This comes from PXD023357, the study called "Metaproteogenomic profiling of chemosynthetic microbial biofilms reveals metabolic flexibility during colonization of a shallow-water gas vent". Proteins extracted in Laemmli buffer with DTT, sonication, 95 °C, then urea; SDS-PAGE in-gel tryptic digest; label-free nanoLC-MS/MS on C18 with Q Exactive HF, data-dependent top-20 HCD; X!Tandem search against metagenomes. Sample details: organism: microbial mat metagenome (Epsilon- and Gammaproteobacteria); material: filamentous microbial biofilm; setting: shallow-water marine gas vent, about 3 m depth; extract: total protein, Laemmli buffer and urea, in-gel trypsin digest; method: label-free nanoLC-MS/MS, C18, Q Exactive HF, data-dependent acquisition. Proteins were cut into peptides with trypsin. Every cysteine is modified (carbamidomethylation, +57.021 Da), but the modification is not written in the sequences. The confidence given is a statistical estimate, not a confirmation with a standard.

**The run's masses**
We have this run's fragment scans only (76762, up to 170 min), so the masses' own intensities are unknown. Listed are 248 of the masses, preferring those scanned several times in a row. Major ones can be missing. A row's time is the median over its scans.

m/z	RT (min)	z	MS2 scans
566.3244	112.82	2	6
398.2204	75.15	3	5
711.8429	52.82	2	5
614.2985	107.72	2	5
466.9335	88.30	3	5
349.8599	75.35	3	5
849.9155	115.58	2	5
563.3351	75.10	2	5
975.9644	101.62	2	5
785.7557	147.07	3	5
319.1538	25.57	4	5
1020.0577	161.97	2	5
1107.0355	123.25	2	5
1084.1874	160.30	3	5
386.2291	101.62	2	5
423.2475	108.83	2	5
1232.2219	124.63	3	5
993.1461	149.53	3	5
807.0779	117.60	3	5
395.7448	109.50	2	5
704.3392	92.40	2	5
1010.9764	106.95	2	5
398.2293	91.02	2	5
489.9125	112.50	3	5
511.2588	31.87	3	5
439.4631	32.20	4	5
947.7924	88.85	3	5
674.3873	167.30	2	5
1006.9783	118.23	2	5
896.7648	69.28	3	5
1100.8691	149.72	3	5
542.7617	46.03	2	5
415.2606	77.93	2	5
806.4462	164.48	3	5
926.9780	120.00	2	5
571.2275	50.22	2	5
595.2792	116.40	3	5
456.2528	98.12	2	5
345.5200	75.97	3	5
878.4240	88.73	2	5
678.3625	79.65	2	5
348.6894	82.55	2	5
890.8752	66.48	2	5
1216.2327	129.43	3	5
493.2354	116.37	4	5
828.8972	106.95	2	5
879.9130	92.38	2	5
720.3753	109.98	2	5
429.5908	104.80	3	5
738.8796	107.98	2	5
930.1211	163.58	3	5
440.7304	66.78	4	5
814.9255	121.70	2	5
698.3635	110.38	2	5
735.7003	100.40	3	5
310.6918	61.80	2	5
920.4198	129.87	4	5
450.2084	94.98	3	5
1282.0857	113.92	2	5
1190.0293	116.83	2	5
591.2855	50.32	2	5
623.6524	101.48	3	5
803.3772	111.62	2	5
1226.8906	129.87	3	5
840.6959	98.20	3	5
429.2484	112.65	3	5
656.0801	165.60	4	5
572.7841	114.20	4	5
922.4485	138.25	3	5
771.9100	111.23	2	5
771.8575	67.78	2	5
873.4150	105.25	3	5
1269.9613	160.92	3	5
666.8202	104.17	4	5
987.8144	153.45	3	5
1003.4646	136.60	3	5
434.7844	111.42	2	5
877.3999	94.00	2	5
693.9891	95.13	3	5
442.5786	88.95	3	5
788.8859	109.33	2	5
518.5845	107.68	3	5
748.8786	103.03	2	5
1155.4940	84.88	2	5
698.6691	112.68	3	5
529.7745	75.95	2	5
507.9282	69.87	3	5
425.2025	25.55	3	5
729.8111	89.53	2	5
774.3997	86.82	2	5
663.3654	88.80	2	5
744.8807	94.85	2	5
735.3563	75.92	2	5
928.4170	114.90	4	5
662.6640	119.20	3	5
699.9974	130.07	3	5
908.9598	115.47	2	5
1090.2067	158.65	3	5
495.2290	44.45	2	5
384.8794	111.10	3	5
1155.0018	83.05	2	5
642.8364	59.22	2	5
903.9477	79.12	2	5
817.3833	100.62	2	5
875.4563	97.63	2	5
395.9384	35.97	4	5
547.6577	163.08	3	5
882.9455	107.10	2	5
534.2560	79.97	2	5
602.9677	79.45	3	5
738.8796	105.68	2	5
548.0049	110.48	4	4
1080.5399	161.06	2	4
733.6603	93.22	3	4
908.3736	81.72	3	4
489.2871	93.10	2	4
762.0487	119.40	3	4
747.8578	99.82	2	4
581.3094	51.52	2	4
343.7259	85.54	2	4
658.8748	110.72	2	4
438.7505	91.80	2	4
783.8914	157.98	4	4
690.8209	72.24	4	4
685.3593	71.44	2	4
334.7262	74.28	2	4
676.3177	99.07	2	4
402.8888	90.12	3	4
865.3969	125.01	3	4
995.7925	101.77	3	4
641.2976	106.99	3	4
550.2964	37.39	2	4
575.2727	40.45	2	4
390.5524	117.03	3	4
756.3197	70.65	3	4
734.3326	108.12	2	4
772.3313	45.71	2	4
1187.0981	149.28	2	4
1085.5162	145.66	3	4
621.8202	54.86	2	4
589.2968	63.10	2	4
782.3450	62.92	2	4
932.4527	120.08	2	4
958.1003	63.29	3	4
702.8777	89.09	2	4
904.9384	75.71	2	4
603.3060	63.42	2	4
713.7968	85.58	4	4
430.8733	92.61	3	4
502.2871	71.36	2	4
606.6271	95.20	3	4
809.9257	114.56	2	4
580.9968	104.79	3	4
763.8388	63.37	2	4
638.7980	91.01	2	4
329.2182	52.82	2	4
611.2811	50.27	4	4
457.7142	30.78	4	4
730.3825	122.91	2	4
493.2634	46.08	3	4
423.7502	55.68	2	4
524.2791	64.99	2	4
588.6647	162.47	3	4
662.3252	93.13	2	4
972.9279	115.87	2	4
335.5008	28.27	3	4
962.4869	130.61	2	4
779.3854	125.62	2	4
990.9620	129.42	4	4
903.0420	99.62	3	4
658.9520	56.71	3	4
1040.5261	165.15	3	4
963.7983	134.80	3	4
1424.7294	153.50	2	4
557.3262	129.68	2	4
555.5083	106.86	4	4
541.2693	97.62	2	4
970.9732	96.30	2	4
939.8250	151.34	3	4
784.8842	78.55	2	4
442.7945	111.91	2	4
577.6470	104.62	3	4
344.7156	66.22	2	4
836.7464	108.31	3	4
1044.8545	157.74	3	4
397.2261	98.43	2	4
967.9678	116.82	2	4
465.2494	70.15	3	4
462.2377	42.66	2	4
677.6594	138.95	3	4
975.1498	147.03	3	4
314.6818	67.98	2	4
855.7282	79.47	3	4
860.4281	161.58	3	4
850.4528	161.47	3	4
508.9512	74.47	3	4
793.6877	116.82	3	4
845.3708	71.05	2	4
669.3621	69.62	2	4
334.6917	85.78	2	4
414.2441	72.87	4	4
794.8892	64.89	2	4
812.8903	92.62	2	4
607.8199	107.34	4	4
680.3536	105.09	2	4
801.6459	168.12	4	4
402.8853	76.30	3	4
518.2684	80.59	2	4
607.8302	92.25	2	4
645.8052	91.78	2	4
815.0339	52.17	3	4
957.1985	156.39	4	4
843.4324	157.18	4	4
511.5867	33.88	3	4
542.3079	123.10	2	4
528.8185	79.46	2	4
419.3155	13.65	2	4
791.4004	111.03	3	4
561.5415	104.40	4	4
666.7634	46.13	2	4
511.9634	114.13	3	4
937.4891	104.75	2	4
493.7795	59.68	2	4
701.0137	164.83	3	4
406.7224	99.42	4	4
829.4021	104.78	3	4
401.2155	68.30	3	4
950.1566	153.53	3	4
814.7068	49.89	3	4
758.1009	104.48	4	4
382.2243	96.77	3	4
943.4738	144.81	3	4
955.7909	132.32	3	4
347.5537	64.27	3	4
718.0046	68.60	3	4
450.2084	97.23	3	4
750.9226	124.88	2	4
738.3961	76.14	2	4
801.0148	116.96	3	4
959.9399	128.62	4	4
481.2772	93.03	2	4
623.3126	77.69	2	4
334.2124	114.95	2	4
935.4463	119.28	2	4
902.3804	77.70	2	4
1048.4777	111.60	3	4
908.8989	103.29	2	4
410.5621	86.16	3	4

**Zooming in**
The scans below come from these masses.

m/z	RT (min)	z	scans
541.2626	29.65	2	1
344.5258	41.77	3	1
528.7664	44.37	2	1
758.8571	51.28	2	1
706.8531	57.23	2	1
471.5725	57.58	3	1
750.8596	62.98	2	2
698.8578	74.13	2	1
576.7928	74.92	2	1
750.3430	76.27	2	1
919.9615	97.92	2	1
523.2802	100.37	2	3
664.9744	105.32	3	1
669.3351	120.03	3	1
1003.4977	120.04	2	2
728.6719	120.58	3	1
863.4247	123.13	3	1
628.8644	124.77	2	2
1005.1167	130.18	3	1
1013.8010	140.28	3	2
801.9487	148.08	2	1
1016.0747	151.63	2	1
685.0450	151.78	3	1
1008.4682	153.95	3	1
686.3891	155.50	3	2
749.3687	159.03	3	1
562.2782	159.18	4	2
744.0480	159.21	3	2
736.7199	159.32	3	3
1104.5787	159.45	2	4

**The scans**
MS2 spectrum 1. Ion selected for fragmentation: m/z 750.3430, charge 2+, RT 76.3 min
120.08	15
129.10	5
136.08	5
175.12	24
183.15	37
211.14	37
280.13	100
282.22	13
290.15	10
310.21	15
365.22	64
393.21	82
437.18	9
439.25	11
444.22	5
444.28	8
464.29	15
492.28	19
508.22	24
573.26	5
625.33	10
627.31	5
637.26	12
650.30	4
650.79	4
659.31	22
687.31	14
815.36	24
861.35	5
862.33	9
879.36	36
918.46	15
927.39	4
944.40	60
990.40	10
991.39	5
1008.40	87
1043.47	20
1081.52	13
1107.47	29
Peak identities: 175.12 -> y1, 183.15 -> PL-CO internal, 211.14 -> PL internal, 280.13 -> b3, 290.15 -> y2, 310.21 -> PLV internal, 365.22 -> a4, 393.21 -> b4, 437.18 -> y3, 439.25 -> PLVE internal, 444.22 -> y4-CH4SO, 464.29 -> a5, 492.28 -> b5, 508.22 -> y4, 573.26 -> y5-CH4SO, 627.31 -> y11-CH4SO^2, 637.26 -> y5, 650.30 -> y11-H2O^2, 650.79 -> y11-NH3^2, 659.31 -> y11^2, 687.31 -> y6-CH4SO, 815.36 -> y7-CH4SO, 861.35 -> y7-H2O, 862.33 -> y7-NH3, 879.36 -> y7, 944.40 -> y8-CH4SO, 990.40 -> y8-H2O, 991.39 -> y8-NH3, 1008.40 -> y8, 1043.47 -> y9-CH4SO, 1107.47 -> y9
Best match: (pyro)-QAPLVEQNEAM(ox)DR
Assignment confidence: 99%

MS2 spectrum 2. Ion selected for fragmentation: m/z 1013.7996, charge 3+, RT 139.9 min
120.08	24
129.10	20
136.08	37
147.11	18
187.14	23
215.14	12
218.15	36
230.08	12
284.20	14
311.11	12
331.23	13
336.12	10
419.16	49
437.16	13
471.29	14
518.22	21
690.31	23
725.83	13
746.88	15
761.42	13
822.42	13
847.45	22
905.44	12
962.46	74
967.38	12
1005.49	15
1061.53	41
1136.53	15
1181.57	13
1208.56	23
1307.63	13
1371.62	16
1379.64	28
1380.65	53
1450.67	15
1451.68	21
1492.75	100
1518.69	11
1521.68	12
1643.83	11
Peak identities: no assignments
Best match: no reliable match

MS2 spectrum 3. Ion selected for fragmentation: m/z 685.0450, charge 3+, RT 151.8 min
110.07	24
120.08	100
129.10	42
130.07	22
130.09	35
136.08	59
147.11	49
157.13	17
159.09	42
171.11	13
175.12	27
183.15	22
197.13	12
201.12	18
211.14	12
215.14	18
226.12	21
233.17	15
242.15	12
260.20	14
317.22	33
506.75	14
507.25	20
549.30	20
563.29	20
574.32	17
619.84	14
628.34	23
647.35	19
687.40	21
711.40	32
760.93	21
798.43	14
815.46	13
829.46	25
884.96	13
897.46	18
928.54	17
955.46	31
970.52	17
Peak identities: no assignments
Best match: none found

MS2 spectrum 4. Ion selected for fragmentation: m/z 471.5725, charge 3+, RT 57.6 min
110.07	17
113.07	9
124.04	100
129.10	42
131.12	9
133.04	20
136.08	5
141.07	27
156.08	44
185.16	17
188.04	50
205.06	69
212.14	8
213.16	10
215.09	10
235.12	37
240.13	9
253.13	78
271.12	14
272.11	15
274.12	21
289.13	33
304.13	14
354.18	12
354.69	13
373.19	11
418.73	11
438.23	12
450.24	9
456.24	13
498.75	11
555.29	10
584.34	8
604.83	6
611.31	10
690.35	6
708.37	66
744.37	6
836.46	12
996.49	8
Peak identities: 110.07 -> Imm-H, 133.04 -> Imm-C(cam), 141.07 -> b2-CH4SO, 156.08 -> y1, 185.16 -> VL-CO internal, 205.06 -> b2, 213.16 -> VL internal, 235.12 -> y2-H2O, 240.13 -> b3-CH4SO, 253.13 -> y2, 274.12 -> LC internal, 289.13 -> CK internal, 304.13 -> b3, 354.18 -> y3, 354.69 -> y7^2, 373.19 -> VLC internal, 418.73 -> y8^2, 450.24 -> precursor-CH4SO^3, 456.24 -> PGSIT internal, 498.75 -> y9^2, 555.29 -> y10^2, 604.83 -> y11^2, 611.31 -> y6, 690.35 -> y7-H2O, 708.37 -> y7, 836.46 -> y8, 996.49 -> y9
Best match: GM(ox)VLCKPGSITPH
Assignment confidence: 99%

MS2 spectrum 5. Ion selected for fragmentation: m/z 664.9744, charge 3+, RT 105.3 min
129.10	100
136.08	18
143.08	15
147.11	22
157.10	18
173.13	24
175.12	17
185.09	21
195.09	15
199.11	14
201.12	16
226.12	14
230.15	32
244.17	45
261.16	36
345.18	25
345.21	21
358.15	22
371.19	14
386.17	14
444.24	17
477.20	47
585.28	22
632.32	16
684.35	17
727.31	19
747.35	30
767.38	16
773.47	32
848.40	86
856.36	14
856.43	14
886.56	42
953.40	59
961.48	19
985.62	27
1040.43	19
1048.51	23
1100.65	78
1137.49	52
Peak identities: 136.08 -> Imm-Y, 175.12 -> y1, 195.09 -> b2, 358.15 -> b3, 477.20 -> y7^2, 585.28 -> b5, 684.35 -> b6, 727.31 -> y5, 767.38 -> b7-H2O, 856.43 -> b8, 953.40 -> y7, 1040.43 -> y8, 1137.49 -> y9
Best match: GHYLNVTAPSPEEMYER
Assignment confidence: 99%
Probably co-isolated: TKDVLTITLTPK [z=2] - 147.11 -> y1, 230.15 -> b2, 244.17 -> y2, 345.18 -> b3, 345.21 -> y3, 444.24 -> b4, 773.47 -> y7, 886.56 -> y8, 985.62 -> y9, 1100.65 -> y10

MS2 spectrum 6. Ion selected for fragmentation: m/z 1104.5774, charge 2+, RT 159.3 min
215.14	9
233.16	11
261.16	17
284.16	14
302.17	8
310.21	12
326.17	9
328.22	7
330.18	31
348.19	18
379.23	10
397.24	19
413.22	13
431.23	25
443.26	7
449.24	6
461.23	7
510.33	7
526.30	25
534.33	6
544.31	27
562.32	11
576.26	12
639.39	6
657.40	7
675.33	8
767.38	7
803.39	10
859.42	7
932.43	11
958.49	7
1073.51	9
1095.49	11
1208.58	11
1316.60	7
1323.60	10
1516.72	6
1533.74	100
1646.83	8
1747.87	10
Peak identities: 215.14 -> IT internal, 233.16 -> a2, 261.16 -> b2, 284.16 -> SIT-H2O internal, 302.17 -> SIT internal, 310.21 -> ITL-H2O internal, 326.17 -> PLD internal, 328.22 -> ITL internal, 330.18 -> b3-H2O, 348.19 -> b3, 443.26 -> b4-H2O, 449.24 -> FSIT internal, 461.23 -> y4, 534.33 -> a5, 544.31 -> b5-H2O, 562.32 -> b5, 576.26 -> y5, 657.40 -> b6-H2O, 675.33 -> y6, 767.38 -> y13^2, 803.39 -> y7, 932.43 -> y8, 1095.49 -> y9, 1208.58 -> y10, 1323.60 -> y11, 1516.72 -> y13-NH3, 1533.74 -> y13, 1646.83 -> y14, 1747.87 -> y15
Best match: IFSITLPLDLYEQVDQDAK
Assignment confidence: 99%

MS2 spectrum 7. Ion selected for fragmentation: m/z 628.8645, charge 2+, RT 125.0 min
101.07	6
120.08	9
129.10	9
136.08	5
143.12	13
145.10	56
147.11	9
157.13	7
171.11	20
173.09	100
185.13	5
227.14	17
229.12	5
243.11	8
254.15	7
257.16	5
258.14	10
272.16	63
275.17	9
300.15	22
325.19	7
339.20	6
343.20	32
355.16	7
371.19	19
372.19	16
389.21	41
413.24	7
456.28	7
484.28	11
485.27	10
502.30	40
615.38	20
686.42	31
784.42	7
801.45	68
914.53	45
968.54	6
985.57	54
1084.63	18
Peak identities: 101.07 -> Imm-Q, 129.10 -> y1-H2O, 143.12 -> VA-CO internal, 145.10 -> a2, 147.11 -> y1, 157.13 -> AI-CO internal, 171.11 -> VA internal, 173.09 -> b2, 185.13 -> AI internal, 229.12 -> ID internal, 243.11 -> NQ internal, 254.15 -> b3-H2O, 257.16 -> y2-H2O, 258.14 -> y2-NH3, 272.16 -> b3, 275.17 -> y2, 300.15 -> AID internal, 325.19 -> b4-H2O, 343.20 -> b4, 371.19 -> AIDA internal, 372.19 -> y3-NH3, 389.21 -> y3, 413.24 -> IDAI internal, 456.28 -> b5, 485.27 -> y4-NH3, 502.30 -> y4, 615.38 -> y5, 686.42 -> y6, 784.42 -> y7-NH3, 801.45 -> y7, 914.53 -> y8, 968.54 -> y9-NH3, 985.57 -> y9, 1084.63 -> y10
Best match: ATVAIDAIINQK
Assignment confidence: 70%
Other contenders: TAVAIDAIINQK (15%); another sequence or form (15%)

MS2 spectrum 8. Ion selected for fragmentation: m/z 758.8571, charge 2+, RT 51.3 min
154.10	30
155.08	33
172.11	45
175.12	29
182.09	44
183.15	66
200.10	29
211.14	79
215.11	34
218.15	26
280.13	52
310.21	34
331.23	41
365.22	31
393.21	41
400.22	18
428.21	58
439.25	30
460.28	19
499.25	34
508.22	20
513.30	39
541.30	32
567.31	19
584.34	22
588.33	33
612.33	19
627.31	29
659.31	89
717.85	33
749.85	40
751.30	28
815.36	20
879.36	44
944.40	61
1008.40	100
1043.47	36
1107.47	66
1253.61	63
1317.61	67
Compared with scan 1, the neutral mass is about 17.03 Da heavier. The peaks in common include scan 1's y1, y4, y7, y8, y9 and y11^2.
Peak identities: 172.11 -> a2, 175.12 -> y1, 182.09 -> b2-H2O, 183.15 -> PL-CO internal, 200.10 -> b2, 211.14 -> PL internal, 280.13 -> b3-NH3, 310.21 -> PLV internal, 393.21 -> b4-NH3, 439.25 -> PLVE internal, 508.22 -> y4, 567.31 -> PLVEQ internal, 627.31 -> y11-CH4SO^2, 659.31 -> y11^2, 749.85 -> precursor-H2O^2, 751.30 -> y6, 815.36 -> y7-CH4SO, 879.36 -> y7, 944.40 -> y8-CH4SO, 1008.40 -> y8, 1043.47 -> y9-CH4SO, 1107.47 -> y9, 1253.61 -> y11-CH4SO, 1317.61 -> y11
Best match: QAPLVEQNEAM(ox)DR
Assignment confidence: 99%

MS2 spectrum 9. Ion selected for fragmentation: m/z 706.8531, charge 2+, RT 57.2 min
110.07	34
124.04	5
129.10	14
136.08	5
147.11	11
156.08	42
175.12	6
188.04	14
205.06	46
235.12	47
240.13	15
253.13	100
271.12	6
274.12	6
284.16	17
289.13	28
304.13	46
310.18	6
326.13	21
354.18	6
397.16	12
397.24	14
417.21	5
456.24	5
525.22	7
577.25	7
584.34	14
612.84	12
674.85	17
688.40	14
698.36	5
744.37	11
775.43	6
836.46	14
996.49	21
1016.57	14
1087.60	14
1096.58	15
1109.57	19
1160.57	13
Same neutral mass as scan 4, at another charge and at about the same time. Recurring here: scan 4's b2, b3, y1, y2, y3, y8 and y9.
Peak identities: 110.07 -> Imm-H, 156.08 -> y1, 205.06 -> b2, 235.12 -> y2-H2O, 240.13 -> b3-CH4SO, 253.13 -> y2, 274.12 -> LC internal, 289.13 -> CK internal, 304.13 -> b3, 354.18 -> y3, 417.21 -> b4, 456.24 -> PGSIT internal, 577.25 -> b5, 674.85 -> precursor-CH4SO^2, 836.46 -> y8, 996.49 -> y9, 1096.58 -> b11-CH4SO, 1109.57 -> y10, 1160.57 -> b11
Best match: GM(ox)VLCKPGSITPH
Assignment confidence: 99%

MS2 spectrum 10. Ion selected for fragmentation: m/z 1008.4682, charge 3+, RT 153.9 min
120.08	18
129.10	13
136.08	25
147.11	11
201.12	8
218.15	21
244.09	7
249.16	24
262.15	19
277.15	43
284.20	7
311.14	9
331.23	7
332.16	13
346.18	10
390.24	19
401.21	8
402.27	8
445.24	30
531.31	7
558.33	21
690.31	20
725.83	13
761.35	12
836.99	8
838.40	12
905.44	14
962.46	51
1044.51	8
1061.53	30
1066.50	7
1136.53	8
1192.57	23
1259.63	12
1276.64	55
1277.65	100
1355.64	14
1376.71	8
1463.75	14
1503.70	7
Peak identities: no assignments
Best match: not identified

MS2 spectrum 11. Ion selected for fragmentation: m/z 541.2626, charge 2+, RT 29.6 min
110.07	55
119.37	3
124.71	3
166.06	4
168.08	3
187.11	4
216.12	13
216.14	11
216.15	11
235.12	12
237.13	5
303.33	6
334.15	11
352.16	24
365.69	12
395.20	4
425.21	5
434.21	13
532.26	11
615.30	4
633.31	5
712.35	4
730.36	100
Peak identities: 110.07 -> Imm-H, 187.11 -> a2, 235.12 -> HP internal, 237.13 -> VH internal, 334.15 -> b3-H2O, 352.16 -> b3, 365.69 -> y6^2, 395.20 -> y3, 425.21 -> y7-H2O^2, 434.21 -> y7^2, 532.26 -> y4, 615.30 -> y5-H2O, 633.31 -> y5, 712.35 -> y6-H2O, 730.36 -> y6
Best match: DVHPTHYGR
Assignment confidence: 99%

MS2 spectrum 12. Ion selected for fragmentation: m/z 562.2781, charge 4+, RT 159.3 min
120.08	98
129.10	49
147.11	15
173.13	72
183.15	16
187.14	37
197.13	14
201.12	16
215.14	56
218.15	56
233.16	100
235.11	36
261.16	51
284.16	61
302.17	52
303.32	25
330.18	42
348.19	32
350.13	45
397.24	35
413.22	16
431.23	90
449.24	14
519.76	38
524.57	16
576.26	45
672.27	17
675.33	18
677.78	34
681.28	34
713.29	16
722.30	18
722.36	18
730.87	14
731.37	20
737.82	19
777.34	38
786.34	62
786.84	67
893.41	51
Relative to scan 6, the neutral mass is about 37.94 Da heavier. Recurring here: scan 6's b2, b3, y5 and y6. Shifted by that mass, divided by the ion's charge: scan 6's y13^2 to 786.34.
Peak identities: 120.08 -> Imm-F, 129.10 -> y1-H2O, 147.11 -> y1, 187.14 -> IT-CO internal, 197.13 -> IT-H2O internal, 201.12 -> y2-NH3, 215.14 -> IT internal, 218.15 -> y2, 233.16 -> a2, 235.11 -> FS internal, 261.16 -> b2, 284.16 -> SIT-H2O internal, 302.17 -> SIT internal, 330.18 -> b3-H2O, 348.19 -> b3, 449.24 -> FSIT internal, 576.26 -> y5, 672.27 -> y11-H2O^2, 675.33 -> y6, 681.28 -> y11^2, 737.82 -> y12^2, 777.34 -> y13-H2O^2, 786.34 -> y13^2, 786.84 -> y13^2+i, 893.41 -> y15^2
Best match: IFSITLPLDLYEQVDQDAK with a calcium ion in place of two protons (+37.947 Da); the site is not settled
Assignment confidence: 90%

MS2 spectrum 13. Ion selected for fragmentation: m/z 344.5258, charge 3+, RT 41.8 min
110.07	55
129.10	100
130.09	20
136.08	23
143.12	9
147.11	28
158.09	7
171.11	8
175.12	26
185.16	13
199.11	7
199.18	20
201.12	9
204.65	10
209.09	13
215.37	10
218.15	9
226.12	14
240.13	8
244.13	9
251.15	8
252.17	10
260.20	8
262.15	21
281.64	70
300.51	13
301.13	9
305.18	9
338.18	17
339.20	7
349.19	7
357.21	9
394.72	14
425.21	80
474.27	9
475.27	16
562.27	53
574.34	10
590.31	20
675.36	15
Peak identities: 110.07 -> Imm-H, 136.08 -> Imm-Y, 158.09 -> y1-NH3, 175.12 -> y1, 226.12 -> b2-H2O, 244.13 -> b2, 251.15 -> IH internal, 262.15 -> y2, 281.64 -> y4^2, 301.13 -> HY internal, 338.18 -> y5^2, 339.20 -> b3-H2O, 357.21 -> b3, 394.72 -> y6^2, 425.21 -> y3, 562.27 -> y4, 675.36 -> y5
Best match: DKLIHYSR
Assignment confidence: 99%

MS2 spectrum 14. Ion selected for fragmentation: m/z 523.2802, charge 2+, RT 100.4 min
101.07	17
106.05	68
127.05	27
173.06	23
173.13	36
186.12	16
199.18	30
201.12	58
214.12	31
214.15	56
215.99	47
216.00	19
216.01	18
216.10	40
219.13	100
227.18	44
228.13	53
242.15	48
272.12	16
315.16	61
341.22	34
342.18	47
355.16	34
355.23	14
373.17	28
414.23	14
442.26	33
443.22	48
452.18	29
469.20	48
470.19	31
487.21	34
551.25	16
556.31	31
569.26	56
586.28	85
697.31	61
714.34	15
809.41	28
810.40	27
Peak identities: 101.07 -> Imm-Q, 106.05 -> y1, 173.06 -> b2, 186.12 -> NV-CO internal, 199.18 -> IL-CO internal, 201.12 -> y2-H2O, 214.12 -> NV internal, 214.15 -> QI-CO internal, 216.10 -> TN internal, 219.13 -> y2, 227.18 -> IL internal, 228.13 -> VQ internal, 242.15 -> QI internal, 272.12 -> b3, 315.16 -> VTN internal, 341.22 -> VQI internal, 342.18 -> NVQ internal, 355.16 -> b4-H2O, 355.23 -> QIL internal, 373.17 -> b4, 414.23 -> VTNV internal, 442.26 -> y4-H2O, 443.22 -> TNVQ internal, 469.20 -> b5-H2O, 470.19 -> b5-NH3, 487.21 -> b5, 569.26 -> b6-NH3, 586.28 -> b6, 697.31 -> b7-NH3, 714.34 -> b7, 809.41 -> b8-H2O, 810.40 -> b8-NH3
Best match: GDVTNVQILS
Assignment confidence: 99%

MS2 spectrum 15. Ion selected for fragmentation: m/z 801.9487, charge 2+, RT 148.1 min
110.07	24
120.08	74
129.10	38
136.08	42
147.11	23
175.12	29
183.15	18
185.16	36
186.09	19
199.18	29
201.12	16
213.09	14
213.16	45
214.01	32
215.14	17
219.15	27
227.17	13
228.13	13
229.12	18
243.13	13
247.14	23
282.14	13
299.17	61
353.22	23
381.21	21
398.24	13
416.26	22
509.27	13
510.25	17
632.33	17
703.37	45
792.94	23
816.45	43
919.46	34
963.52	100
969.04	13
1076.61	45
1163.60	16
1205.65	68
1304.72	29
Peak identities: 120.08 -> Imm-F, 175.12 -> y1, 185.16 -> LV-CO internal, 186.09 -> b2, 201.12 -> VE-CO internal, 213.16 -> LV internal, 215.14 -> EI-CO internal, 229.12 -> VE internal, 243.13 -> EI internal, 282.14 -> b3-NH3, 299.17 -> b3, 381.21 -> b4-NH3, 398.24 -> b4, 416.26 -> y4, 509.27 -> b5-H2O, 510.25 -> b5-NH3, 632.33 -> y6, 703.37 -> y7, 792.94 -> precursor-H2O^2, 816.45 -> y8, 963.52 -> y9, 1076.61 -> y10, 1205.65 -> y11, 1304.72 -> y12
Best match: QGLVEIFIATDVAAR
Assignment confidence: 99%

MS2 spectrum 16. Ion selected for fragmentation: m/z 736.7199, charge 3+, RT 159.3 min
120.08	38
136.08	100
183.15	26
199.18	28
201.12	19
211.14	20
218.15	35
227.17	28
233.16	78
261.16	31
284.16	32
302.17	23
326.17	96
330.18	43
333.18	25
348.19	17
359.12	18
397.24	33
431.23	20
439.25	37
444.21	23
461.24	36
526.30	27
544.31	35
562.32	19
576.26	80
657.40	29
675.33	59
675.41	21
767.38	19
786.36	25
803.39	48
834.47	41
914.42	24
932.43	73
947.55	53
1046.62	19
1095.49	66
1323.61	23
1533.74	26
The same neutral mass as scan 6, in a different charge state and at about the same time. Recurring here: that scan's y5, y6, y7, y8, y9, y11, y13 and y13^2.
Peak identities: 120.08 -> Imm-F, 136.08 -> Imm-Y, 183.15 -> LP-CO internal, 201.12 -> y2-NH3, 211.14 -> LP internal, 218.15 -> y2, 233.16 -> a2, 261.16 -> b2, 284.16 -> SIT-H2O internal, 302.17 -> SIT internal, 326.17 -> PLD internal, 330.18 -> b3-H2O, 333.18 -> y3, 348.19 -> b3, 359.12 -> DQD internal, 439.25 -> LPLD internal, 444.21 -> y4-NH3, 461.24 -> y4, 544.31 -> b5-H2O, 562.32 -> b5, 576.26 -> y5, 657.40 -> b6-H2O, 675.33 -> y6, 675.41 -> b6, 767.38 -> y13^2, 786.36 -> y7-NH3, 803.39 -> y7, 914.42 -> y8-H2O, 932.43 -> y8, 1095.49 -> y9, 1323.61 -> y11, 1533.74 -> y13
Best match: IFSITLPLDLYEQVDQDAK
Assignment confidence: 99%

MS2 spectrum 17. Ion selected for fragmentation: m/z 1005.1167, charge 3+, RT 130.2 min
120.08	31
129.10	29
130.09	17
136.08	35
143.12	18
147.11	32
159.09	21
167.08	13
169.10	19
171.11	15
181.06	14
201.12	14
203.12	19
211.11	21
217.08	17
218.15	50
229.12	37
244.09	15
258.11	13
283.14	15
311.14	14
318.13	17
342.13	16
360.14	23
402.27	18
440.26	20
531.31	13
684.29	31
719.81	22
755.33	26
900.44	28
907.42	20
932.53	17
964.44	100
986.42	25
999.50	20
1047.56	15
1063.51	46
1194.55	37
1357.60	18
Peak identities: 120.08 -> Imm-F, 129.10 -> y1-H2O, 130.09 -> y1-NH3, 136.08 -> Imm-Y, 143.12 -> a2, 147.11 -> y1, 171.11 -> b2, 201.12 -> y2-NH3, 218.15 -> y2, 283.14 -> FY-CO internal, 311.14 -> FY internal, 402.27 -> y4, 531.31 -> y5, 900.44 -> y9-CH4SO, 907.42 -> y8, 964.44 -> y9, 999.50 -> y10-CH4SO, 1063.51 -> y10, 1194.55 -> y11, 1357.60 -> y12
Best match: GLLEGKYDDMN(deam)EAAFYMVGNM(ox)DEAIAK as its M+1 isotope
Assignment confidence: 90%

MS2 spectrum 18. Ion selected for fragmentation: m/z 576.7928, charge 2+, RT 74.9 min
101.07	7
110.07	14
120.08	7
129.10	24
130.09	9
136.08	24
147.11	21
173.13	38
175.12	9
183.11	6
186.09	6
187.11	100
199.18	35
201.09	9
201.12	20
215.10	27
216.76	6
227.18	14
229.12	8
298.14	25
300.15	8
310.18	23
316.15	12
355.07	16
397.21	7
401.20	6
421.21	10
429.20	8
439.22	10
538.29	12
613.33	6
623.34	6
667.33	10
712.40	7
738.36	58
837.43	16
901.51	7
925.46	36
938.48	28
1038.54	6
Peak identities: 129.10 -> y1-H2O, 130.09 -> y1-NH3, 136.08 -> Imm-Y, 147.11 -> y1, 173.13 -> VT-CO internal, 183.11 -> VT-H2O internal, 187.11 -> a2, 201.09 -> AE internal, 201.12 -> VT internal, 215.10 -> b2, 229.12 -> EV internal, 298.14 -> b3-H2O, 300.15 -> VAE internal, 310.18 -> y2, 316.15 -> b3, 397.21 -> b4-H2O, 401.20 -> TVAE internal, 421.21 -> y3-H2O, 429.20 -> AEVE internal, 439.22 -> y3, 538.29 -> y4, 667.33 -> y5, 738.36 -> y6, 837.43 -> y7, 938.48 -> y8
Best match: DVTVAEVEYK
Assignment confidence: 99%

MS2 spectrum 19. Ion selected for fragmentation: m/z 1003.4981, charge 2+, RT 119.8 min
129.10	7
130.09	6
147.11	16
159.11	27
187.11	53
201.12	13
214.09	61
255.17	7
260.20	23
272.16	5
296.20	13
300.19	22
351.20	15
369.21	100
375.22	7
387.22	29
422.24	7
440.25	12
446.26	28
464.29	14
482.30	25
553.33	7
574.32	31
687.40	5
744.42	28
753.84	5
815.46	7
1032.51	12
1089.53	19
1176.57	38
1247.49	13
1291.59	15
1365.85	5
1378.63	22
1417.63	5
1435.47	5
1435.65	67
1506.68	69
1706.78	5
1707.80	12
Peak identities: 129.10 -> y1-H2O, 130.09 -> y1-NH3, 147.11 -> y1, 159.11 -> a2, 187.11 -> b2, 201.12 -> LS internal, 260.20 -> y2, 272.16 -> SIA internal, 300.19 -> b3, 369.21 -> b4-H2O, 375.22 -> y3, 387.22 -> b4, 446.26 -> y4, 482.30 -> b5-H2O, 553.33 -> b6-H2O, 574.32 -> y5, 687.40 -> y6, 744.42 -> y7, 753.84 -> y16^2, 815.46 -> y8, 1032.51 -> y10, 1089.53 -> y11, 1176.57 -> y12, 1291.59 -> y13, 1378.63 -> y14, 1417.63 -> y15-H2O, 1435.65 -> y15, 1506.68 -> y16
Best match: SVLSIAGSDSGGCAGIQADIK
Assignment confidence: 99%

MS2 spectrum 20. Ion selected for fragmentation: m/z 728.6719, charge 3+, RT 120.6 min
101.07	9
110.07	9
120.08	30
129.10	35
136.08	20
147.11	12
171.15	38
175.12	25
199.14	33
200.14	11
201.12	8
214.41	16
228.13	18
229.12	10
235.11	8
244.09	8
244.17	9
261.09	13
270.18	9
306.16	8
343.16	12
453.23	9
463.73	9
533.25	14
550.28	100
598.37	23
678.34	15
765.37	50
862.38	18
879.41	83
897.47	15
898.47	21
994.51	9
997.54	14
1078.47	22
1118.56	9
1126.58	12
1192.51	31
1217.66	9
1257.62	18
Peak identities: 101.07 -> Imm-Q, 120.08 -> Imm-F, 175.12 -> y1, 200.14 -> a3, 201.12 -> LD-CO internal, 228.13 -> b3, 229.12 -> LD internal, 244.09 -> EN internal, 306.16 -> y2, 343.16 -> b4, 453.23 -> y3, 533.25 -> y4-NH3, 550.28 -> y4, 678.34 -> y5, 765.37 -> y6, 862.38 -> y7-NH3, 879.41 -> y7, 1078.47 -> b10, 1192.51 -> b11
Best match: GGLDFTKDDENINSQPFMR
Assignment confidence: 99%

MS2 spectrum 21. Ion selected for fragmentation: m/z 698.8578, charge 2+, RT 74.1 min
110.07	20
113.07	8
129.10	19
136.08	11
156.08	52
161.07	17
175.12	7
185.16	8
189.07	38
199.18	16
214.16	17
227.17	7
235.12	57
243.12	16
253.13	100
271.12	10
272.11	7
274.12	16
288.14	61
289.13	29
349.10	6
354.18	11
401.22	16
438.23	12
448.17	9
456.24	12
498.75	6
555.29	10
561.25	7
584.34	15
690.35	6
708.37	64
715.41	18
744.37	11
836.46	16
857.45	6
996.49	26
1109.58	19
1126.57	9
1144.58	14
Relative to scan 9, the neutral mass is about 15.99 Da lighter. The peaks in common include that scan's y1, y2, y3, y8, y9 and y10. Moved by the same mass: that scan's b2 to 189.07, b3 to 288.14, b4 to 401.22, b5 to 561.25, b11 to 1144.58.
Peak identities: 110.07 -> Imm-H, 156.08 -> y1, 161.07 -> a2, 189.07 -> b2, 235.12 -> y2-H2O, 253.13 -> y2, 274.12 -> LC internal, 288.14 -> b3, 289.13 -> CK internal, 354.18 -> y3, 401.22 -> b4, 456.24 -> PGSIT internal, 498.75 -> y9^2, 555.29 -> y10^2, 561.25 -> b5, 708.37 -> y7, 836.46 -> y8, 996.49 -> y9, 1109.58 -> y10, 1126.57 -> b11-H2O, 1144.58 -> b11
Best match: GMVLCKPGSITPH
Assignment confidence: 99%

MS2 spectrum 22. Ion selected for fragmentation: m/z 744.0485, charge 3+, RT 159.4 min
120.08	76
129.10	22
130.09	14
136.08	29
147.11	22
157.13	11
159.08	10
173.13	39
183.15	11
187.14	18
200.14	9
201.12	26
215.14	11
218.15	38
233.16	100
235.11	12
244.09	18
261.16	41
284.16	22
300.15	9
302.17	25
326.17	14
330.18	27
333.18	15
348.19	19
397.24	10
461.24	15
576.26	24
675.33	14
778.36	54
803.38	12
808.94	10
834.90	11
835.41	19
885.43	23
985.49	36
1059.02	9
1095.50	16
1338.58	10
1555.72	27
Relative to scan 6, the neutral mass is about 21.98 Da heavier. Shared peaks include that scan's b2, b3, y4, y5, y6, y7 and y9. Shifted by that mass, divided by the ion's charge: that scan's y13 to 1555.72, y13^2 to 778.36.
Peak identities: 120.08 -> Imm-F, 129.10 -> y1-H2O, 130.09 -> y1-NH3, 136.08 -> Imm-Y, 147.11 -> y1, 187.14 -> IT-CO internal, 200.14 -> y2-H2O, 201.12 -> y2-NH3, 215.14 -> IT internal, 218.15 -> y2, 233.16 -> a2, 235.11 -> FS internal, 244.09 -> DQ internal, 261.16 -> b2, 284.16 -> SIT-H2O internal, 302.17 -> SIT internal, 330.18 -> b3-H2O, 333.18 -> y3, 348.19 -> b3, 461.24 -> y4, 576.26 -> y5, 675.33 -> y6, 778.36 -> y13^2, 803.38 -> y7, 834.90 -> y14^2, 835.41 -> y14^2+i, 885.43 -> y15^2, 985.49 -> y17^2, 1059.02 -> y18^2, 1095.50 -> y9, 1555.72 -> y13
Best match: IFSITLPLDLYEQVDQDAK + a sodium ion in place of a proton (+21.982 Da) (site open)
Assignment confidence: 90%

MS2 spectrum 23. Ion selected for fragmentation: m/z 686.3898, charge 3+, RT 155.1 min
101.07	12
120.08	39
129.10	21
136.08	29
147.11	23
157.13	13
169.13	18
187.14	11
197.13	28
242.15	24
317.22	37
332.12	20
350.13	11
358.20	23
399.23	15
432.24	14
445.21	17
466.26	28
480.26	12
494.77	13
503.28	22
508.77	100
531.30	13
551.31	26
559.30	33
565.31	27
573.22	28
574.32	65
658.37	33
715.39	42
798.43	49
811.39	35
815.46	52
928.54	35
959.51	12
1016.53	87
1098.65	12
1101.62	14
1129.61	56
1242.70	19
Peak identities: 101.07 -> Imm-Q, 120.08 -> Imm-F, 129.10 -> y1-H2O, 147.11 -> y1, 169.13 -> a2, 197.13 -> b2, 242.15 -> LQ internal, 317.22 -> y3, 358.20 -> b7^2, 399.23 -> y8-H2O^2, 432.24 -> y4, 480.26 -> b9^2, 503.28 -> y5, 508.77 -> b10^2, 531.30 -> a5, 559.30 -> b5, 565.31 -> b11^2, 574.32 -> y6, 658.37 -> b6, 715.39 -> b7, 798.43 -> y8-NH3, 815.46 -> y8, 928.54 -> y9, 959.51 -> b9, 1016.53 -> b10, 1098.65 -> y11, 1101.62 -> a11, 1129.61 -> b11, 1242.70 -> b12
Best match: (+26)-LGPQHVGPFGLLQLAADGIK
Assignment confidence: 70%
Other contenders: another sequence or form (30%)

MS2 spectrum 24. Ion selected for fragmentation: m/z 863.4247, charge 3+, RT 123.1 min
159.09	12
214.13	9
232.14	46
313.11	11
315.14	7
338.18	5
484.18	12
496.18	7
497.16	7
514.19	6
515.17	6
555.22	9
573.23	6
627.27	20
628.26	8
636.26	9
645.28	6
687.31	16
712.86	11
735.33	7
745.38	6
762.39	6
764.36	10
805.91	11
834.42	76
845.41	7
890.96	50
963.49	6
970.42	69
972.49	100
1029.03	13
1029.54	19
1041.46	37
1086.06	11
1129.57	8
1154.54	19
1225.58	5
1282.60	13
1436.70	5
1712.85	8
Peak identities: 232.14 -> y2, 313.11 -> b4-H2O, 514.19 -> b6-H2O, 515.17 -> b6-NH3, 627.27 -> b7-H2O, 645.28 -> b7, 712.86 -> y13^2, 745.38 -> y7, 762.39 -> y14^2, 805.91 -> y15^2, 834.42 -> y16^2, 890.96 -> y17^2, 963.49 -> y18-H2O^2, 972.49 -> y18^2, 1029.03 -> y19^2, 1029.54 -> y19^2+i, 1086.06 -> y20^2, 1129.57 -> y21^2
Best match: EGGSSNIYLGSVSSSYVRPLTSN(deam)GR
Assignment confidence: 90%

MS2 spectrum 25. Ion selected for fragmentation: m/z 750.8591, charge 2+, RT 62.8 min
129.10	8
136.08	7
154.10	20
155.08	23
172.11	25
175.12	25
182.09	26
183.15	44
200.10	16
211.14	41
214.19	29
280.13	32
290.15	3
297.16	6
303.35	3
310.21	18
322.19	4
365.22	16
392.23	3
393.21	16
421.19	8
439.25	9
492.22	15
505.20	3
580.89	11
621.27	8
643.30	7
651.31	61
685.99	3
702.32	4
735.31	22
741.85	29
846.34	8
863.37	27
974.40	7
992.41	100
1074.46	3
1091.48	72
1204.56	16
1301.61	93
Compared with scan 8, the neutral mass is about 16.00 Da lighter. Recurring here: scan 8's b2 and y1. Shifted by that mass: scan 8's y4 to 492.22, y6 to 735.31, y7 to 863.37, y8 to 992.41, y9 to 1091.48.
Peak identities: 172.11 -> a2, 175.12 -> y1, 182.09 -> b2-H2O, 183.15 -> PL-CO internal, 200.10 -> b2, 211.14 -> PL internal, 280.13 -> b3-NH3, 290.15 -> y2, 297.16 -> b3, 310.21 -> PLV internal, 392.23 -> b4-H2O, 393.21 -> b4-NH3, 421.19 -> y3, 439.25 -> PLVE internal, 492.22 -> y4, 621.27 -> y5, 651.31 -> y11^2, 735.31 -> y6, 741.85 -> precursor-H2O^2, 846.34 -> y7-NH3, 863.37 -> y7, 974.40 -> y8-H2O, 992.41 -> y8, 1074.46 -> y9-NH3, 1091.48 -> y9, 1204.56 -> y10, 1301.61 -> y11
Best match: QAPLVEQNEAMDR
Assignment confidence: 99%

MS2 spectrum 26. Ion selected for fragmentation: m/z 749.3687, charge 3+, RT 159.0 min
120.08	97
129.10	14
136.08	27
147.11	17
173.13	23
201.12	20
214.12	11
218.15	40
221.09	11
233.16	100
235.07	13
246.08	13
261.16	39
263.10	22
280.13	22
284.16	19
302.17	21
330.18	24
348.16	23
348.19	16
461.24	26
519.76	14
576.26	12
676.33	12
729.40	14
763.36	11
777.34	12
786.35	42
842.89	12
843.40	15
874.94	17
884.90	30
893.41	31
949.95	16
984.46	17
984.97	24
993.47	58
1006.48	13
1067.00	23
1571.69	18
The same neutral mass as scan 12, at another charge and at about the same time. A modification may sit on another residue here, which would move the fragments between the two sites. The peaks in common include scan 12's b2, b3, y1, y2, y5, y13^2 and y15^2.
Peak identities: 120.08 -> Imm-F, 129.10 -> y1-H2O, 136.08 -> Imm-Y, 147.11 -> y1, 201.12 -> y2-NH3, 218.15 -> y2, 233.16 -> a2, 261.16 -> b2, 284.16 -> SIT-H2O internal, 302.17 -> SIT internal, 330.18 -> b3-H2O, 348.19 -> b3, 461.24 -> y4, 576.26 -> y5, 777.34 -> y13-H2O^2, 786.35 -> y13^2, 842.89 -> y14^2, 843.40 -> y14^2+i, 884.90 -> y15-NH3^2, 893.41 -> y15^2, 949.95 -> y16^2, 984.46 -> y17-H2O^2, 984.97 -> y17-NH3^2, 993.47 -> y17^2, 1067.00 -> y18^2, 1571.69 -> y13
Best match: IFSITLPLDLYEQVDQDAK plus a calcium ion in place of two protons (+37.947 Da), site not determined
Assignment confidence: 90%

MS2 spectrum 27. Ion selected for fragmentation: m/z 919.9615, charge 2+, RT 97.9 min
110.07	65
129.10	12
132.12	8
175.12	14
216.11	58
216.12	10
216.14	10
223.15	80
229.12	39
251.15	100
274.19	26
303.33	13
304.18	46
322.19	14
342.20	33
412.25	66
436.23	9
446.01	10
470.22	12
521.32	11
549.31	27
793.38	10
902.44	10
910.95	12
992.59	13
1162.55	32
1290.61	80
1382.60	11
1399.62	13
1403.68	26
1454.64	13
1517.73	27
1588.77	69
Peak identities: 110.07 -> Imm-H, 175.12 -> y1, 223.15 -> a2, 229.12 -> EV internal, 251.15 -> b2, 274.19 -> y2, 304.18 -> b3-H2O, 322.19 -> b3, 412.25 -> LANL internal, 436.23 -> b4, 521.32 -> a5, 549.31 -> b5, 902.44 -> b10-H2O, 910.95 -> precursor-H2O^2, 1162.55 -> y11, 1290.61 -> y13, 1403.68 -> y14, 1517.73 -> y15, 1588.77 -> y16
Best match: HLANLGAGADCVSIGEVR
Assignment confidence: 90%

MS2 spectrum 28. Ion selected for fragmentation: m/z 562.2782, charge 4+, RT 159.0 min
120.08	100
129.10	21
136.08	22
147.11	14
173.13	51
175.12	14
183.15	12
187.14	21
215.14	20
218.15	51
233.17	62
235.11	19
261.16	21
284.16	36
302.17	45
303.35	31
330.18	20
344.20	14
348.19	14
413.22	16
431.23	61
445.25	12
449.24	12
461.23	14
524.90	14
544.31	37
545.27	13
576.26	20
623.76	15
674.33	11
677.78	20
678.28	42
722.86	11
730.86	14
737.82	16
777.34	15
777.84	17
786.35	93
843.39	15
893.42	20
Same precursor as scan 12 and at about the same time. A modification may sit on another residue here, which would move the fragments between the two sites. Shared peaks include scan 12's b2, b3, y1, y2, y5, y12^2, y13^2 and y15^2.
Peak identities: 120.08 -> Imm-F, 129.10 -> y1-H2O, 136.08 -> Imm-Y, 147.11 -> y1, 187.14 -> IT-CO internal, 215.14 -> IT internal, 218.15 -> y2, 233.17 -> a2, 235.11 -> FS internal, 261.16 -> b2, 284.16 -> SIT-H2O internal, 302.17 -> SIT internal, 330.18 -> b3-H2O, 348.19 -> b3, 449.24 -> FSIT internal, 461.23 -> y4, 544.31 -> b5-H2O, 576.26 -> y5, 623.76 -> y10^2, 737.82 -> y12^2, 777.34 -> y13-H2O^2, 777.84 -> y13-H2O^2+i, 786.35 -> y13^2, 893.42 -> y15^2
Best match: IFSITLPLDLYEQVDQDAK and a calcium ion in place of two protons (+37.947 Da), position not fixed by the fragments
Assignment confidence: 90%

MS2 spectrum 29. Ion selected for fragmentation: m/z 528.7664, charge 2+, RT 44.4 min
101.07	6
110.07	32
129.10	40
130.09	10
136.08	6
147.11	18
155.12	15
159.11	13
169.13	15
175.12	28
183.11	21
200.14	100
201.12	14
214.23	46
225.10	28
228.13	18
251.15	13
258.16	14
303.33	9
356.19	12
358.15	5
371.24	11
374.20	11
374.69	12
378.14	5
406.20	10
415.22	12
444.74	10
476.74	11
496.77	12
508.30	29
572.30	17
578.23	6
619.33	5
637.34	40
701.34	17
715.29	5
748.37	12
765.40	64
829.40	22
Peak identities: 101.07 -> Imm-Q, 110.07 -> Imm-H, 175.12 -> y1, 200.14 -> a2, 228.13 -> b2, 258.16 -> y2-CH4SO, 356.19 -> b3, 371.24 -> y3-CH4SO, 406.20 -> y6-H2O^2, 496.77 -> precursor-CH4SO^2, 508.30 -> y4-CH4SO, 572.30 -> y4, 637.34 -> y5-CH4SO, 701.34 -> y5, 765.40 -> y6-CH4SO, 829.40 -> y6
Best match: NLQEHLM(ox)R
Assignment confidence: 95%

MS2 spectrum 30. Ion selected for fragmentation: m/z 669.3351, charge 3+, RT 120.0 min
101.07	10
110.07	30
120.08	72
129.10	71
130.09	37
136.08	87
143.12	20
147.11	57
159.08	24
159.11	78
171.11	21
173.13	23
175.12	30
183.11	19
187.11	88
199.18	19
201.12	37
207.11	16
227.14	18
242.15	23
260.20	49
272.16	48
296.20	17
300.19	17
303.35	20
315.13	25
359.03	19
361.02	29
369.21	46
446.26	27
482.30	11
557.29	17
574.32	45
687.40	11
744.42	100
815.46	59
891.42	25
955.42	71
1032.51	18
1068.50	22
The same neutral mass as scan 19, at another charge and at about the same time. The peaks in common include that scan's y1, y2, y4, y5, y6, y7, y8 and y10.
Peak identities: 101.07 -> Imm-Q, 129.10 -> y1-H2O, 130.09 -> y1-NH3, 143.12 -> GI-CO internal, 147.11 -> y1, 159.11 -> a2, 171.11 -> GI internal, 173.13 -> LS-CO internal, 183.11 -> LS-H2O internal, 187.11 -> b2, 201.12 -> LS internal, 242.15 -> IQ internal, 260.20 -> y2, 272.16 -> SIA internal, 300.19 -> b3, 315.13 -> QAD internal, 369.21 -> b4-H2O, 446.26 -> y4, 482.30 -> b5-H2O, 557.29 -> y5-NH3, 574.32 -> y5, 687.40 -> y6, 744.42 -> y7, 815.46 -> y8, 1032.51 -> y10
Best match: SVLSIAGSDSGGCAGIQADIK
Assignment confidence: 99%

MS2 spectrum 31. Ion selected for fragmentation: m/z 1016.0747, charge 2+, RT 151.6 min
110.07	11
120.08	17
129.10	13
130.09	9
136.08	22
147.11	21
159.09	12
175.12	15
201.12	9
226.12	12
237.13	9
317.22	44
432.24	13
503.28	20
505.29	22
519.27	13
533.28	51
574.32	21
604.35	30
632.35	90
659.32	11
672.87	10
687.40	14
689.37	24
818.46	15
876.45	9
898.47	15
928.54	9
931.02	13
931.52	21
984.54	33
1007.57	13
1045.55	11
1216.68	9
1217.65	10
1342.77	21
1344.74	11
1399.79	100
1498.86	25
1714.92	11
Peak identities: 110.07 -> Imm-H, 120.08 -> Imm-F, 129.10 -> y1-H2O, 130.09 -> y1-NH3, 147.11 -> y1, 226.12 -> PQ internal, 237.13 -> HV internal, 317.22 -> y3, 432.24 -> y4, 503.28 -> y5, 505.29 -> a5, 519.27 -> PQHVG internal, 533.28 -> b5, 574.32 -> y6, 604.35 -> a6, 632.35 -> b6, 672.87 -> b13^2, 687.40 -> y7, 689.37 -> b7, 818.46 -> y16^2, 928.54 -> y9, 931.02 -> y18^2, 931.52 -> y18^2+i, 1007.57 -> precursor-NH3^2, 1216.68 -> b12, 1342.77 -> y13, 1344.74 -> b13, 1399.79 -> y14, 1498.86 -> y15, 1714.92 -> b17
Best match: LGPQHVGPFGLLQLAADGIK
Assignment confidence: 99%

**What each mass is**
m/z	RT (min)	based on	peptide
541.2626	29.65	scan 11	DVHPTHYGR
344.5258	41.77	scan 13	DKLIHYSR
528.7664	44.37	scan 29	NLQEHLM(ox)R
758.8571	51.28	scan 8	QAPLVEQNEAM(ox)DR
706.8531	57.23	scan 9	GM(ox)VLCKPGSITPH
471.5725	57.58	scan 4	GM(ox)VLCKPGSITPH
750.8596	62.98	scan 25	QAPLVEQNEAMDR
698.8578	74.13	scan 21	GMVLCKPGSITPH
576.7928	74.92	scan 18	DVTVAEVEYK
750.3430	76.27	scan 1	(pyro)-QAPLVEQNEAM(ox)DR
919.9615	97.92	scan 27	HLANLGAGADCVSIGEVR
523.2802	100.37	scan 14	GDVTNVQILS
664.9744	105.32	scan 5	GHYLNVTAPSPEEMYER
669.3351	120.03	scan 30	SVLSIAGSDSGGCAGIQADIK
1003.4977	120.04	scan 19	SVLSIAGSDSGGCAGIQADIK
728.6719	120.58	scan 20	GGLDFTKDDENINSQPFMR
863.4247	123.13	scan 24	EGGSSNIYLGSVSSSYVRPLTSN(deam)GR
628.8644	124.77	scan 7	ATVAIDAIINQK (uncertain)
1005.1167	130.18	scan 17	GLLEGKYDDMN(deam)EAAFYMVGNM(ox)DEAIAK as its M+1 isotope
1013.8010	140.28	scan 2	unlabelled
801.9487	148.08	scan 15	QGLVEIFIATDVAAR
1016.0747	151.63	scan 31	LGPQHVGPFGLLQLAADGIK
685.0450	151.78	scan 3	unlabelled
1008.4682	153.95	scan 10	unlabelled
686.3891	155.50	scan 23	(+26)-LGPQHVGPFGLLQLAADGIK (uncertain)
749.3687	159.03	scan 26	IFSITLPLDLYEQVDQDAK, carrying a calcium ion in place of two protons (+37.947 Da) at an undetermined site
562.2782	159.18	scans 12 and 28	IFSITLPLDLYEQVDQDAK and a calcium ion in place of two protons (+37.947 Da), position not fixed by the fragments
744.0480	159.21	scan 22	IFSITLPLDLYEQVDQDAK plus a sodium ion in place of a proton (+21.982 Da), site not determined
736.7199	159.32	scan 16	IFSITLPLDLYEQVDQDAK
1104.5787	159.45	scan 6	IFSITLPLDLYEQVDQDAK